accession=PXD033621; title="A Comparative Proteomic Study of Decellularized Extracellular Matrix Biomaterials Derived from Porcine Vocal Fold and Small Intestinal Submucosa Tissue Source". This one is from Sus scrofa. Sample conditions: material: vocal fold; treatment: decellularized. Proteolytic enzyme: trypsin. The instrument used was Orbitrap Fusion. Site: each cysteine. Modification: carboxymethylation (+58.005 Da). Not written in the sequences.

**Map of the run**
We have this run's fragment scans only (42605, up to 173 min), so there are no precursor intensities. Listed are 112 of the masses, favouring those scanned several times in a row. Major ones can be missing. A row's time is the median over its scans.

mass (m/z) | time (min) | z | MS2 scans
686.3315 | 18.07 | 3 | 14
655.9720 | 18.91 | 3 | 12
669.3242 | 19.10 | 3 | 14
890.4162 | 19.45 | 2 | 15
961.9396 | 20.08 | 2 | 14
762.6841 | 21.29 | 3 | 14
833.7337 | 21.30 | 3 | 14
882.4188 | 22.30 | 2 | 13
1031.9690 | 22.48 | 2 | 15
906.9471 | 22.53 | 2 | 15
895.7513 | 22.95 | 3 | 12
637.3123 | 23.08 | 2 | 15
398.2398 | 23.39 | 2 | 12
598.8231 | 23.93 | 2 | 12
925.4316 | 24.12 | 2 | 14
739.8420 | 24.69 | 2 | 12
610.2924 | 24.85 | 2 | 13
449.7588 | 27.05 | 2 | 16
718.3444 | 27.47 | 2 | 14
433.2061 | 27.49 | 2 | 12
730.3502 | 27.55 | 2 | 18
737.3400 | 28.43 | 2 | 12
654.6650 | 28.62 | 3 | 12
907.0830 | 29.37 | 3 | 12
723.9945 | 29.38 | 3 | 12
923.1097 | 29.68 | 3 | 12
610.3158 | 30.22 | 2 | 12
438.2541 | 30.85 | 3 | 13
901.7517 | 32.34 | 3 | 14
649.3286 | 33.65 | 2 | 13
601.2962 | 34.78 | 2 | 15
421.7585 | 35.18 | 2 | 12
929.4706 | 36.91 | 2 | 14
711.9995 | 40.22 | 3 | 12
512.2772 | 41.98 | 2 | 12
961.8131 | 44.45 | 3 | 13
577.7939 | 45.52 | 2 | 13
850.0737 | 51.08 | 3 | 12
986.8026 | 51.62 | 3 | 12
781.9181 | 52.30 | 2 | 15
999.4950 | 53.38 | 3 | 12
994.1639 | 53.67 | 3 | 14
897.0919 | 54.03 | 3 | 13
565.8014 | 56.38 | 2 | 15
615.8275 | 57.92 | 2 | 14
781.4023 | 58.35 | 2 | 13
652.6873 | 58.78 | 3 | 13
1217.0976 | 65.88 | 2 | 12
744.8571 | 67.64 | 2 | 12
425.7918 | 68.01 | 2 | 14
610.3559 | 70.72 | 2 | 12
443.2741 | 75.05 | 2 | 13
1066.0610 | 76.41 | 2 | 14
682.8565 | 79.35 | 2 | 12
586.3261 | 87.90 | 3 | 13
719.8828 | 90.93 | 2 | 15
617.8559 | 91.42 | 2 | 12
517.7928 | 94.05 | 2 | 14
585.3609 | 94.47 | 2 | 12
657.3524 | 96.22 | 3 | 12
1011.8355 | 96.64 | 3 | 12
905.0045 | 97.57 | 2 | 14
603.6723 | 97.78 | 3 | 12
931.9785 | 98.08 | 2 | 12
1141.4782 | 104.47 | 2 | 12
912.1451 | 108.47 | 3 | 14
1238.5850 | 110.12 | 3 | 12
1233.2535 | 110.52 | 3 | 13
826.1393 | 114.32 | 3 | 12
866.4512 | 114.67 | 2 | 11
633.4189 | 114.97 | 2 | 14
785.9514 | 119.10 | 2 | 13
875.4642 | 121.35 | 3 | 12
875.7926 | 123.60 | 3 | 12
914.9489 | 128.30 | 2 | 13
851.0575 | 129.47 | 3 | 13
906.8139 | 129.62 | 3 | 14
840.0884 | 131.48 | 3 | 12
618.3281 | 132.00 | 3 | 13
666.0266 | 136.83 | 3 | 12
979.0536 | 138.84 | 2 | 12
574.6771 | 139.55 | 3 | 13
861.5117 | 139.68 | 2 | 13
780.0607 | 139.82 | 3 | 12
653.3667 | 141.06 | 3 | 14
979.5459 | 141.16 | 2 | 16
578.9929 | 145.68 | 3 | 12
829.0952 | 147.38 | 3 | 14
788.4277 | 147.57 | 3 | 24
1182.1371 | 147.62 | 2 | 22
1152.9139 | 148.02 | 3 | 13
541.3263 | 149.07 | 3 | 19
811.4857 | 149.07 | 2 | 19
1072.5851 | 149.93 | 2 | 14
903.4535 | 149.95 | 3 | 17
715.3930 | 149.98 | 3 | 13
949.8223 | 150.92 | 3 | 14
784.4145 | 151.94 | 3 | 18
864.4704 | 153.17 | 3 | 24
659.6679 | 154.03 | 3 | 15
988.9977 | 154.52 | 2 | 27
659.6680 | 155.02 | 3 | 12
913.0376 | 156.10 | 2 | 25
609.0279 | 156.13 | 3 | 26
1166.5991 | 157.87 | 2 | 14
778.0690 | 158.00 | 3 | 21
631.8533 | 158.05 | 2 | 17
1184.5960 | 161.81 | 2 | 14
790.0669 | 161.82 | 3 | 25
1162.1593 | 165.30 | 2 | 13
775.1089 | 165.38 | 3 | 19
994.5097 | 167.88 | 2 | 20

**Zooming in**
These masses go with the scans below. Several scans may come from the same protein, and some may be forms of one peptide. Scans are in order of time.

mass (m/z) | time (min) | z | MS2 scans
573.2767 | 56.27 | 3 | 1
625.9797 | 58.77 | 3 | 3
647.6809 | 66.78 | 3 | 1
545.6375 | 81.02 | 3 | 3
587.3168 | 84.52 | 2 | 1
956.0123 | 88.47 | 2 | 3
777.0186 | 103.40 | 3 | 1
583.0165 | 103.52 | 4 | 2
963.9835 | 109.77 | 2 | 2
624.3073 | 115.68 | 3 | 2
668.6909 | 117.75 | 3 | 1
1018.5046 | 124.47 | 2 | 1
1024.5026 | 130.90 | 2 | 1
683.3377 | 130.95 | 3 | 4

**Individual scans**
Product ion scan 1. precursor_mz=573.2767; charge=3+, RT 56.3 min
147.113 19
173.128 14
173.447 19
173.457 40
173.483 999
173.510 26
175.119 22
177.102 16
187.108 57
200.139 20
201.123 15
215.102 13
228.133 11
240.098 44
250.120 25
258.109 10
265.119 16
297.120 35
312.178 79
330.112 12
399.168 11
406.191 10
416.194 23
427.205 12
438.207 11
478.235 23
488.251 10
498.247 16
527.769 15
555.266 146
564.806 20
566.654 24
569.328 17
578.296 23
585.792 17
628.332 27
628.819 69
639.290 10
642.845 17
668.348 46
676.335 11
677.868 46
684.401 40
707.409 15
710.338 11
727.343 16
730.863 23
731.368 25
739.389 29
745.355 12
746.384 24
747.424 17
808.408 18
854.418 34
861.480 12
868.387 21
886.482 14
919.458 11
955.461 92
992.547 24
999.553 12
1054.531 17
What each peak is: [(175.119, "y1"), (240.098, "b2-H2O"), (258.109, "b2"), (297.120, "b3-H2O"), (312.178, "y2"), (427.205, "y3"), (478.235, "y9++"), (498.247, "y4"), (527.769, "y10++"), (555.266, "y5"), (578.296, "y11++"), (628.819, "y12++"), (668.348, "y6"), (730.863, "y14++"), (731.368, "y14++ isotope"), (739.389, "y7"), (745.355, "b7-H2O"), (854.418, "y8"), (955.461, "y9"), (1054.531, "y10")]
Candidate: EQGFTTVTDAIGADHR - near certain
From: Dihydroorotate dehydrogenase (quinone), mitochondrial (A0A480XKI1)

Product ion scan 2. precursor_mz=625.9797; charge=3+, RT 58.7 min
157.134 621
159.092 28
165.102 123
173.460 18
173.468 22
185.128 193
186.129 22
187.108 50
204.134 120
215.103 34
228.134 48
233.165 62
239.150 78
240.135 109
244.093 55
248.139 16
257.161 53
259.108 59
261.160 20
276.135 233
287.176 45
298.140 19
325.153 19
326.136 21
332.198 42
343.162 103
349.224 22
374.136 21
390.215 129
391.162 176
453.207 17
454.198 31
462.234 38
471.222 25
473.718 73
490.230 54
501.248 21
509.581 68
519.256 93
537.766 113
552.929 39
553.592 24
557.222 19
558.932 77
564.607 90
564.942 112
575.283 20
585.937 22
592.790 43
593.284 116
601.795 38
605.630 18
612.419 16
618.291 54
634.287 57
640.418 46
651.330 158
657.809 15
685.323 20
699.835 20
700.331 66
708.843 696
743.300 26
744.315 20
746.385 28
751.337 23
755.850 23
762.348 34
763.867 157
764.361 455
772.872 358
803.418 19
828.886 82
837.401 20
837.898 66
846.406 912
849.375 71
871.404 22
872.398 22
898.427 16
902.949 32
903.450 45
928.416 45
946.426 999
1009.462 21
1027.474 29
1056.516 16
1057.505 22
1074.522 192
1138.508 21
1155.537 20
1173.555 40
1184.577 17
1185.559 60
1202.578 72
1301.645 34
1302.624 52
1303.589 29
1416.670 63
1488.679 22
What each peak is: [(157.134, "a2"), (159.092, "immonium W"), (185.128, "b2"), (187.108, "y2-NH3"), (204.134, "y2"), (215.103, "int. DV"), (228.134, "int. VQ"), (233.165, "int. LF-CO"), (244.093, "int. QD"), (248.139, "int. FQ-CO"), (257.161, "int. QK"), (261.160, "int. LF"), (276.135, "int. FQ"), (332.198, "b3"), (343.162, "int. QDV"), (390.215, "y3"), (391.162, "int. FQD"), (471.222, "int. QDVQ"), (473.718, "y8++"), (490.230, "int. FQDV"), (501.248, "y4-H2O"), (519.256, "y4"), (537.766, "y9++"), (557.222, "int. PSQDE"), (564.607, "y14+++"), (564.942, "y14+++ isotope"), (575.283, "b5"), (592.790, "y10-H2O++"), (593.284, "y10-NH3++"), (601.795, "y10++"), (634.287, "y5"), (651.330, "y11++"), (699.835, "y12-H2O++"), (700.331, "y12-NH3++"), (708.843, "y12++"), (743.300, "int. PSQDEW"), (762.348, "y6"), (763.867, "y13-H2O++"), (764.361, "y13-NH3++"), (772.872, "y13++"), (837.401, "y14-H2O++"), (837.898, "y14-NH3++"), (846.406, "y14++"), (849.375, "y7"), (902.949, "y15++"), (903.450, "y15++ isotope"), (928.416, "y8-H2O"), (946.426, "y8"), (1056.516, "y9-H2O"), (1057.505, "y9-NH3"), (1074.522, "y9"), (1184.577, "y10-H2O"), (1185.559, "y10-NH3"), (1202.578, "y10"), (1301.645, "y11"), (1416.670, "y12")]
Candidate: ALFQDVQKPSQDEWGK - near certain
From: Ferritin (A0A4X1VYT5)

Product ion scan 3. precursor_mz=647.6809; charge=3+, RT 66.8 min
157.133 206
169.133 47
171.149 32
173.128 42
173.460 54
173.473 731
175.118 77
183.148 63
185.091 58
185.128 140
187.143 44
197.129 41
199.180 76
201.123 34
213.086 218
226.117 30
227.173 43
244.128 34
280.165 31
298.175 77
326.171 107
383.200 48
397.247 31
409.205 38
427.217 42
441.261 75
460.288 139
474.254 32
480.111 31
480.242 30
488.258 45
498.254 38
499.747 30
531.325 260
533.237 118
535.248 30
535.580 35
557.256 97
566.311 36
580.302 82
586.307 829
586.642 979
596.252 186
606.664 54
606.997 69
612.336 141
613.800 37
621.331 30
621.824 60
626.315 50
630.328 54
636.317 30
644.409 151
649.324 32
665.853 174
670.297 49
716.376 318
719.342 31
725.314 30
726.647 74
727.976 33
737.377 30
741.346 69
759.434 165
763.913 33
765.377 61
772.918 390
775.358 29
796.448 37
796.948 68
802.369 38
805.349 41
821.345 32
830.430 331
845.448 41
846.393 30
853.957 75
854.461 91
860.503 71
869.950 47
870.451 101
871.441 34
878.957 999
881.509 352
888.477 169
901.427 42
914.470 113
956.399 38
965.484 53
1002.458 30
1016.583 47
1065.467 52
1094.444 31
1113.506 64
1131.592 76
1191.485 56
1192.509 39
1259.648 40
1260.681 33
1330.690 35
What each peak is: [(157.133, "a2"), (175.118, "y1"), (185.128, "b2"), (326.171, "int. PDL"), (427.217, "int. PDLT"), (460.288, "y4"), (498.254, "int. PDLTA"), (531.325, "y5"), (566.311, "y10++"), (586.307, "y16+++"), (586.642, "y16+++ isotope"), (621.331, "y11-H2O++"), (621.824, "y11-NH3++"), (626.315, "int. PDLTAQ"), (630.328, "y11++"), (644.409, "y6"), (649.324, "b12++"), (665.853, "y12++"), (716.376, "y13++"), (759.434, "y7"), (763.913, "y14-H2O++"), (772.918, "y14++"), (830.430, "y15++"), (869.950, "y16-H2O++"), (870.451, "y8-H2O"), (871.441, "y8-NH3"), (878.957, "y16++"), (888.477, "y8"), (914.470, "y17++"), (1016.583, "y9"), (1131.592, "y10"), (1259.648, "y11"), (1330.690, "y12")]
Candidate: IAPDLTAQDKEDIASVVR - near certain
From: Dihydroorotate dehydrogenase (quinone), mitochondrial (A0A480XKI1)

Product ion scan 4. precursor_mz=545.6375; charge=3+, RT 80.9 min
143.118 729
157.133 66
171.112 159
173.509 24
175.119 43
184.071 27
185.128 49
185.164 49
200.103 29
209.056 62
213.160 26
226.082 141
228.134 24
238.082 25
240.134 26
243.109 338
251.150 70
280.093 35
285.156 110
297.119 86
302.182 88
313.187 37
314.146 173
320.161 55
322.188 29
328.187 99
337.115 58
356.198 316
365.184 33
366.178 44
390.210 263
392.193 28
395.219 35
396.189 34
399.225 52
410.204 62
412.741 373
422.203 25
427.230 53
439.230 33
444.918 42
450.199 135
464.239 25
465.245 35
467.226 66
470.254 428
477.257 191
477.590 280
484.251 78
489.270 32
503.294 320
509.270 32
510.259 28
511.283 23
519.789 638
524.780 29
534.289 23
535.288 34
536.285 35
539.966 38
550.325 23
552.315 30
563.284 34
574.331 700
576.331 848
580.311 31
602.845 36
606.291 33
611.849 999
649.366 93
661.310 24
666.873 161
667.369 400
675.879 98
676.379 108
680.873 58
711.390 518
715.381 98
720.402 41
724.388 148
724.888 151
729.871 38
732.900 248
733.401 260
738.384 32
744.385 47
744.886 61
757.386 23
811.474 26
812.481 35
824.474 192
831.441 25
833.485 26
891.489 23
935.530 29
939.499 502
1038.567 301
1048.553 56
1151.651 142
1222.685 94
What each peak is: [(143.118, "a2"), (157.133, "int. AL-CO"), (171.112, "b2"), (175.119, "y1"), (185.128, "int. AL"), (185.164, "int. LV-CO"), (200.103, "int. QA"), (213.160, "int. LV"), (228.134, "int. LN"), (243.109, "int. NQ"), (251.150, "int. LH"), (285.156, "b3"), (313.187, "int. QAL"), (314.146, "int. NQA"), (322.188, "int. LHA"), (328.187, "int. LVD"), (356.198, "y7++"), (366.178, "int. DLH"), (390.210, "y4"), (396.189, "b4-NH3"), (399.225, "int. ALVD"), (412.741, "y8++"), (427.230, "int. LNQA"), (465.245, "int. VDLH"), (467.226, "b5-NH3"), (470.254, "y9++"), (484.251, "b5"), (503.294, "y5"), (519.789, "y10++"), (539.966, "precursor-NH3+++"), (574.331, "y6"), (576.331, "y11++"), (580.311, "b6-NH3"), (602.845, "y12-H2O++"), (611.849, "y12++"), (666.873, "y13-H2O++"), (667.369, "y13-NH3++"), (675.879, "y13++"), (676.379, "y13++ isotope"), (711.390, "y7"), (724.388, "y14-NH3++"), (724.888, "y14-NH3++ isotope"), (732.900, "y14++"), (733.401, "y14++ isotope"), (824.474, "y8"), (939.499, "y9"), (1038.567, "y10"), (1151.651, "y11"), (1222.685, "y12")]
Candidate: GLNQALVDLHALGSAR - near certain
From: Ferritin (A0A4X1VYT5)

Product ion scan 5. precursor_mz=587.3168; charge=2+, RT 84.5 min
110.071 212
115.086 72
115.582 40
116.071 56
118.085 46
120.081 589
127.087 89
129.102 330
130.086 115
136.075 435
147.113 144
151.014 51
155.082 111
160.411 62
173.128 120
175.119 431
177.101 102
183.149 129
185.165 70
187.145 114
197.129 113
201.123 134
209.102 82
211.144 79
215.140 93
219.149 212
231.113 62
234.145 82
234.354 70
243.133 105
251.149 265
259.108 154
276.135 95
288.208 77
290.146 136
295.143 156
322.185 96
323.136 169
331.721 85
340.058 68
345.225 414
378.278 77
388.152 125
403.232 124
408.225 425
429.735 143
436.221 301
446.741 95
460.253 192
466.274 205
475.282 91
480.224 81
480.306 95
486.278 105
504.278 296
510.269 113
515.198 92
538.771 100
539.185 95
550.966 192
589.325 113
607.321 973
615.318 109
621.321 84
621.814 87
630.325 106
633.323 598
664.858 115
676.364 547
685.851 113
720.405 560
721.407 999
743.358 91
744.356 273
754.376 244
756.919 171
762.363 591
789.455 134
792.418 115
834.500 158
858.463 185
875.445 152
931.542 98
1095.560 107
What each peak is: [(120.081, "immonium F"), (175.119, "y1"), (323.136, "b4-H2O"), (345.225, "y3"), (436.221, "b5-H2O"), (460.253, "y4"), (607.321, "y5"), (720.405, "y6")]
Candidate: EGGPLLFDGIR - near certain
From: procollagen-proline 3-dioxygenase (A0A480S829)

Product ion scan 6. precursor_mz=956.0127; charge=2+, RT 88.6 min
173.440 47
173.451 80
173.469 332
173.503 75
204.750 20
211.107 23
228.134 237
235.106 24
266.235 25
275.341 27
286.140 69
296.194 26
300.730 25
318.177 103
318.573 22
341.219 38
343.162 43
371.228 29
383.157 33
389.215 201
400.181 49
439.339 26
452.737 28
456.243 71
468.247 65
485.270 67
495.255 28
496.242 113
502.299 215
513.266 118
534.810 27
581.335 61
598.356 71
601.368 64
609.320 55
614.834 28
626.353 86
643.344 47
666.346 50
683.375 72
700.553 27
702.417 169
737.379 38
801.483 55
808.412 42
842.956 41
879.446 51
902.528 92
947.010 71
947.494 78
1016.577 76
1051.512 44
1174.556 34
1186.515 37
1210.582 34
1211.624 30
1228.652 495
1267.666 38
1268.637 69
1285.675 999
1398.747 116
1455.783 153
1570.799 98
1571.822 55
What each peak is: [(211.107, "b2-NH3"), (228.134, "b2"), (286.140, "int. LDG"), (318.177, "y3"), (341.219, "b3"), (343.162, "int. NLD"), (389.215, "y4"), (400.181, "int. NLDG"), (456.243, "b4"), (485.270, "y5-NH3"), (495.255, "b5-H2O"), (496.242, "b5-NH3"), (502.299, "y5"), (513.266, "b5"), (598.356, "a6"), (601.368, "y6"), (609.320, "b6-NH3"), (614.834, "y12++"), (626.353, "b6"), (643.344, "y13++"), (666.346, "b7-NH3"), (683.375, "b7"), (702.417, "y7"), (801.483, "y8"), (902.528, "y9"), (947.010, "precursor-H2O++"), (947.494, "precursor-NH3++"), (1016.577, "y10"), (1211.624, "y12-NH3"), (1228.652, "y12"), (1267.666, "y13-H2O"), (1268.637, "y13-NH3"), (1285.675, "y13"), (1398.747, "y14"), (1455.783, "y15"), (1570.799, "y16")]
Candidate: INLDGLGPDNTVTVIAGNK - near certain
From: Myosin-binding protein C, slow-type (MYBPC1, A0A4X1T308)

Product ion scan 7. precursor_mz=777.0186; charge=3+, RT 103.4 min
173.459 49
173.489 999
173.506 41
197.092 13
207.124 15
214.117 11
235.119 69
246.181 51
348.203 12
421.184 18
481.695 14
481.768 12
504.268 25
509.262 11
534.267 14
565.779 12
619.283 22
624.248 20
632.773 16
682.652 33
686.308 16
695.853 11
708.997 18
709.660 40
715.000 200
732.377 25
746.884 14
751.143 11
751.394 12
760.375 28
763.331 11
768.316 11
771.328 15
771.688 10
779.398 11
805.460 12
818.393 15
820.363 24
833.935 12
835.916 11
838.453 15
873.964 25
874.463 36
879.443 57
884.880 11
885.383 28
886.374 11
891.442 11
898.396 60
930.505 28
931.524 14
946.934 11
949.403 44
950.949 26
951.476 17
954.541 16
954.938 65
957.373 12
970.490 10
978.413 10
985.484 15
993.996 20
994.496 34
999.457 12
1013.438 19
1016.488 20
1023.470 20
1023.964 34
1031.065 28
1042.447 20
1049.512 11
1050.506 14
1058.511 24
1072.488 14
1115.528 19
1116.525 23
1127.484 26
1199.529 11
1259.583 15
What each peak is: [(246.181, "y2"), (421.184, "b4"), (504.268, "y4"), (534.267, "b5"), (565.779, "y9++"), (619.283, "y5"), (682.652, "y16+++"), (715.000, "y17+++"), (732.377, "y6"), (760.375, "y12++"), (879.443, "y7"), (898.396, "y14++"), (954.938, "y15++"), (957.373, "b8"), (1016.488, "y8"), (1023.470, "y16++"), (1023.964, "y16++ isotope"), (1042.447, "b17++"), (1259.583, "y10")]
Candidate: ADPHLCDFLENHFLDEEVK - near certain
From: Ferritin (A0A4X1VYT5)

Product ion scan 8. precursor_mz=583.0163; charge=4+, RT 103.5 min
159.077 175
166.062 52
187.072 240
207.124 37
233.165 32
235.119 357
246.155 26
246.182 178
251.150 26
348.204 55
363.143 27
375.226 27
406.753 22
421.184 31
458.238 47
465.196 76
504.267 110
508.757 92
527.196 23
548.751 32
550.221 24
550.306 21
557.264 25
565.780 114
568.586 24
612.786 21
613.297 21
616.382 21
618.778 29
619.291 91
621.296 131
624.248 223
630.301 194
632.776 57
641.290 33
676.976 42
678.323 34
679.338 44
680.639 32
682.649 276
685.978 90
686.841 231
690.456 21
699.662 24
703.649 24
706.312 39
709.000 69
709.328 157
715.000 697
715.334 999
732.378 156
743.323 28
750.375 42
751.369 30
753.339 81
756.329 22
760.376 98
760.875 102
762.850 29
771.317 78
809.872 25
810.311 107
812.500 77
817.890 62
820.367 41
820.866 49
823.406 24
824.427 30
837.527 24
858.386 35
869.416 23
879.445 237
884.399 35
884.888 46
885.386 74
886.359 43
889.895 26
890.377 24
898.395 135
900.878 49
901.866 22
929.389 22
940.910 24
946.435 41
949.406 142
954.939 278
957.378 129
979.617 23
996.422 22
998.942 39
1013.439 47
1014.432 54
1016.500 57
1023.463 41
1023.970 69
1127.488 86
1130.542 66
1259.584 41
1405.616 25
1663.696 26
Same neutral mass as scan 7, in a different charge state and at about the same time. Recurring here: that scan's y9++, y10, y12++, y14++, y15++, y16++, y16+++ and y17+++.
What each peak is: [(159.077, "a2"), (187.072, "b2"), (207.124, "int. PH-CO"), (235.119, "int. PH"), (246.182, "y2"), (251.150, "int. HL"), (348.204, "int. PHL"), (375.226, "y3"), (421.184, "b4"), (504.267, "y4"), (508.757, "y8++"), (527.196, "int. HLCD"), (557.264, "y9-NH3++"), (565.780, "y9++"), (619.291, "y5"), (621.296, "y10-H2O++"), (624.248, "int. PHLCD"), (630.301, "y10++"), (678.323, "y11-NH3++"), (682.649, "y16+++"), (686.841, "y11++"), (715.000, "y17+++"), (715.334, "y17+++ isotope"), (732.378, "y6"), (751.369, "y12-H2O++"), (753.339, "y18+++"), (760.376, "y12++"), (760.875, "y12++ isotope"), (771.317, "int. PHLCDF"), (810.311, "b7"), (817.890, "y13++"), (879.445, "y7"), (898.395, "y14++"), (929.389, "a8"), (946.435, "y15-NH3++"), (954.939, "y15++"), (957.378, "b8"), (1016.500, "y8"), (1023.463, "y16++"), (1023.970, "y16++ isotope"), (1130.542, "y9"), (1259.584, "y10")]
Candidate: ADPHLCDFLENHFLDEEVK - near certain
From: Ferritin (A0A4X1VYT5)

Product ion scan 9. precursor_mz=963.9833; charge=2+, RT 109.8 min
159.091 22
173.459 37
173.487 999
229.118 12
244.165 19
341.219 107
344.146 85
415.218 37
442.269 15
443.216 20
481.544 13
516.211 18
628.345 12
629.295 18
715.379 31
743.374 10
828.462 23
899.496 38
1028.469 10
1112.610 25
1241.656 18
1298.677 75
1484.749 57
What each peak is: [(159.091, "immonium W"), (229.118, "b2"), (244.165, "y2"), (341.219, "y3"), (344.146, "b3"), (415.218, "a4"), (442.269, "y4"), (443.216, "b4"), (516.211, "int. DDVW"), (628.345, "y5"), (629.295, "b5"), (715.379, "y6"), (828.462, "y7"), (899.496, "y8"), (1028.469, "b9"), (1112.610, "y10"), (1241.656, "y11"), (1298.677, "y12"), (1484.749, "y13")]
Candidate: IDDVWGENVALSWTPPK - near certain
From: Myosin-binding protein C, slow-type (MYBPC1, A0A4X1T308)

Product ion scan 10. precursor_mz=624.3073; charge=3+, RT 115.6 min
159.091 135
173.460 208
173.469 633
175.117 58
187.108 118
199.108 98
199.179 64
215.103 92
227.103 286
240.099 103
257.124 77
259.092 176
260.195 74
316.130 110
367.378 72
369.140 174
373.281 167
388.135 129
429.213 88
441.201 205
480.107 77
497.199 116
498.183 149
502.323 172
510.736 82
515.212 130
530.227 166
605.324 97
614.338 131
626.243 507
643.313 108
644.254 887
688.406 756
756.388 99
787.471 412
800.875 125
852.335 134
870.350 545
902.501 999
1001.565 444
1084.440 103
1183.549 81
What each peak is: [(159.091, "immonium W"), (187.108, "int. VD-CO"), (199.108, "int. EP-CO"), (215.103, "int. VD"), (227.103, "int. EP"), (240.099, "b2-NH3"), (257.124, "b2"), (259.092, "int. EE"), (260.195, "y2"), (316.130, "int. WE"), (369.140, "b3-NH3"), (373.281, "y3"), (388.135, "int. EEE"), (429.213, "int. WEL"), (441.201, "int. PEVD"), (497.199, "b4-H2O"), (498.183, "b4-NH3"), (502.323, "y4"), (515.212, "b4"), (530.227, "int. DVWE"), (605.324, "y10-H2O++"), (614.338, "y10++"), (626.243, "b5-H2O"), (644.254, "b5"), (688.406, "y5"), (787.471, "y6"), (852.335, "b7-H2O"), (870.350, "b7"), (902.501, "y7"), (1001.565, "y8"), (1084.440, "b9")]
Candidate: QQEEEPEVDVWELLK - near certain
From: Myosin-binding protein C, slow-type (MYBPC1, A0A4X1T308)

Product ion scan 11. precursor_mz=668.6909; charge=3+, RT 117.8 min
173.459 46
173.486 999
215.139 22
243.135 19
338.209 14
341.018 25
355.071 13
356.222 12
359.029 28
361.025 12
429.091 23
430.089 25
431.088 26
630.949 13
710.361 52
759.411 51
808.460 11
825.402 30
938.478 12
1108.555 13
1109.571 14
What each peak is: [(215.139, "a2"), (243.135, "b2"), (338.209, "b3-H2O"), (356.222, "b3"), (710.361, "y6"), (759.411, "y14++"), (938.478, "y8"), (1108.555, "y10")]
Candidate: ELLMPALQGLLDPETAHR - very likely
From: Dihydroorotate dehydrogenase (quinone), mitochondrial (A0A480XKI1)

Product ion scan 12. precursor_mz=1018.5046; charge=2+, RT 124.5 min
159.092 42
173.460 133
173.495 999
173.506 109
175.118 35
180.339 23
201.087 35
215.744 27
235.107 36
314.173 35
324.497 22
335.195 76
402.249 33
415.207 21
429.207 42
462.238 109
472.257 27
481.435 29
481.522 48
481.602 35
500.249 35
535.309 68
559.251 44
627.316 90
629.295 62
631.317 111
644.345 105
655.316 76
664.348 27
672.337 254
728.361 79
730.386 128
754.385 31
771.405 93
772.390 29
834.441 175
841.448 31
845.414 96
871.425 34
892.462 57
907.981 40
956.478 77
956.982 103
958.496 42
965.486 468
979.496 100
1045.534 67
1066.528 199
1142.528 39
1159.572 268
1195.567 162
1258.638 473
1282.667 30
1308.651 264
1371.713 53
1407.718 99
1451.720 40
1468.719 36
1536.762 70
What each peak is: [(159.092, "immonium W"), (201.087, "b2"), (314.173, "b3"), (335.195, "y3"), (472.257, "a4"), (500.249, "b4"), (535.309, "y5"), (629.295, "b5"), (664.348, "y6"), (728.361, "b6"), (841.448, "b7"), (892.462, "y8"), (979.496, "y9"), (1066.528, "y10"), (1195.567, "y11"), (1308.651, "y12"), (1407.718, "y13"), (1536.762, "y14")]
Candidate: AELWEVLESSDLESITSK - near certain
From: protein-serine/threonine phosphatase (A0A4X1T5Z2)

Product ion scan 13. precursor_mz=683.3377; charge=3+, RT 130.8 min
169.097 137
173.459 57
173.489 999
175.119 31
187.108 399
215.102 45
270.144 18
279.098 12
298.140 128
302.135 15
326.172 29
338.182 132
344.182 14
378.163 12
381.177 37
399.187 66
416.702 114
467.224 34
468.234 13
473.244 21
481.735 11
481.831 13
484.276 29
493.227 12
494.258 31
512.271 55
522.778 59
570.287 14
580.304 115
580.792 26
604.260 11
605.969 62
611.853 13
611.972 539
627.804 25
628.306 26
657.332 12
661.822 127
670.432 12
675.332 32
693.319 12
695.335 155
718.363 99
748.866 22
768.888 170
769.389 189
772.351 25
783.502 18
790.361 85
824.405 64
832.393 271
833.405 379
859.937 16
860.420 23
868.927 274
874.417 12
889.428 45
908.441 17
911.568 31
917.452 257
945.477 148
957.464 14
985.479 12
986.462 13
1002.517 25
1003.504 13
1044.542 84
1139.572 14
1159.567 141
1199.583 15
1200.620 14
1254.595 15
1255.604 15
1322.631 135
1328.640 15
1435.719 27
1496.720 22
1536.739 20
What each peak is: [(169.097, "int. PA"), (175.119, "y1"), (187.108, "a2"), (215.102, "b2"), (279.098, "int. YD"), (298.140, "int. PAE"), (302.135, "int. AET"), (326.172, "int. ETL-H2O"), (338.182, "y2"), (344.182, "int. ETL"), (378.163, "int. YDV"), (399.187, "int. PAET"), (416.702, "y6++"), (467.224, "y3"), (473.244, "y7++"), (493.227, "int. TLYD"), (512.271, "int. PAETL"), (522.778, "y8++"), (580.304, "y4"), (611.972, "y15+++"), (661.822, "y10++"), (675.332, "int. PAETLY"), (695.335, "y5"), (718.363, "y11++"), (768.888, "y12++"), (769.389, "y12++ isotope"), (824.405, "y13-H2O++"), (832.393, "y6"), (833.405, "y13++"), (860.420, "y14-NH3++"), (868.927, "y14++"), (889.428, "b8"), (908.441, "y15-H2O++"), (917.452, "y15++"), (945.477, "y7"), (1044.542, "y8"), (1159.567, "y9"), (1322.631, "y10"), (1435.719, "y11")]
Candidate: DVPAETLYDVLHDIEYR - near certain
From: START domain-containing protein 10 (STARD10, A0A287A5S1)

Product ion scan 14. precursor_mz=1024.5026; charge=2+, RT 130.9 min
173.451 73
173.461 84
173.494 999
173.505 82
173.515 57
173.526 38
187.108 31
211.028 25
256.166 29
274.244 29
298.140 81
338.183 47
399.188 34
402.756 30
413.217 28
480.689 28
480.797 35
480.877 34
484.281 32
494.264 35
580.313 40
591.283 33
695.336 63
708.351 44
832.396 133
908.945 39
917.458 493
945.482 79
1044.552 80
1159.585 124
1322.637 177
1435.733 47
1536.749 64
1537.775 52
The same neutral mass as scan 13, in a different charge state and at about the same time. The peaks in common include that scan's y5, y6, y7, y8, y9, y10, y11 and y15++.
What each peak is: [(187.108, "a2"), (298.140, "int. PAE"), (338.183, "y2"), (399.188, "int. PAET"), (580.313, "y4"), (695.336, "y5"), (708.351, "b7-H2O"), (832.396, "y6"), (908.945, "y15-NH3++"), (917.458, "y15++"), (945.482, "y7"), (1044.552, "y8"), (1159.585, "y9"), (1322.637, "y10"), (1435.733, "y11")]
Candidate: DVPAETLYDVLHDIEYR - near certain
From: START domain-containing protein 10 (STARD10, A0A287A5S1)

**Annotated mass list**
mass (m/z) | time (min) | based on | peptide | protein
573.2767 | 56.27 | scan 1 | EQGFTTVTDAIGADHR | Dihydroorotate dehydrogenase (quinone), mitochondrial (A0A480XKI1)
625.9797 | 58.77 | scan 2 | ALFQDVQKPSQDEWGK | Ferritin (A0A4X1VYT5)
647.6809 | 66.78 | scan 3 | IAPDLTAQDKEDIASVVR | Dihydroorotate dehydrogenase (quinone), mitochondrial (A0A480XKI1)
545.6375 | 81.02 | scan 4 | GLNQALVDLHALGSAR | Ferritin (A0A4X1VYT5)
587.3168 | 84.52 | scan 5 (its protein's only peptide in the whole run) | EGGPLLFDGIR | procollagen-proline 3-dioxygenase (A0A480S829) (rests on one peptide)
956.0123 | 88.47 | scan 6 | INLDGLGPDNTVTVIAGNK | MYBPC1
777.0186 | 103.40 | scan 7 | ADPHLCDFLENHFLDEEVK | Ferritin (A0A4X1VYT5)
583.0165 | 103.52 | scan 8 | ADPHLCDFLENHFLDEEVK | Ferritin (A0A4X1VYT5)
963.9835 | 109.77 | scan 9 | IDDVWGENVALSWTPPK | MYBPC1
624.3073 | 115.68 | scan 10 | QQEEEPEVDVWELLK | MYBPC1
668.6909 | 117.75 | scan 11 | ELLMPALQGLLDPETAHR | Dihydroorotate dehydrogenase (quinone), mitochondrial (A0A480XKI1)
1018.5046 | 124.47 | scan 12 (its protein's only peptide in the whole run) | AELWEVLESSDLESITSK | protein-serine/threonine phosphatase (A0A4X1T5Z2) (rests on one peptide)
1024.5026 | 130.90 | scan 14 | DVPAETLYDVLHDIEYR | STARD10
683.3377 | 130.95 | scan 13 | DVPAETLYDVLHDIEYR | STARD10

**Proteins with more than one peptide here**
- Scans 1, 3 and 11: 3 peptides of Dihydroorotate dehydrogenase (quinone), mitochondrial (A0A480XKI1). These scans cover residues 26-43, 242-259 and 366-381 of its 382 residues.
- Scans 2, 4, 7 and 8: 3 peptides of Ferritin (A0A4X1VYT5). These scans cover residues 187-202 and 216-250 of its 285 residues.
- Scans 6, 9 and 10: 3 peptides of Myosin-binding protein C, slow-type (MYBPC1, A0A4X1T308). These scans cover residues 276-290, 599-617 and 1015-1031 of its 1233 residues.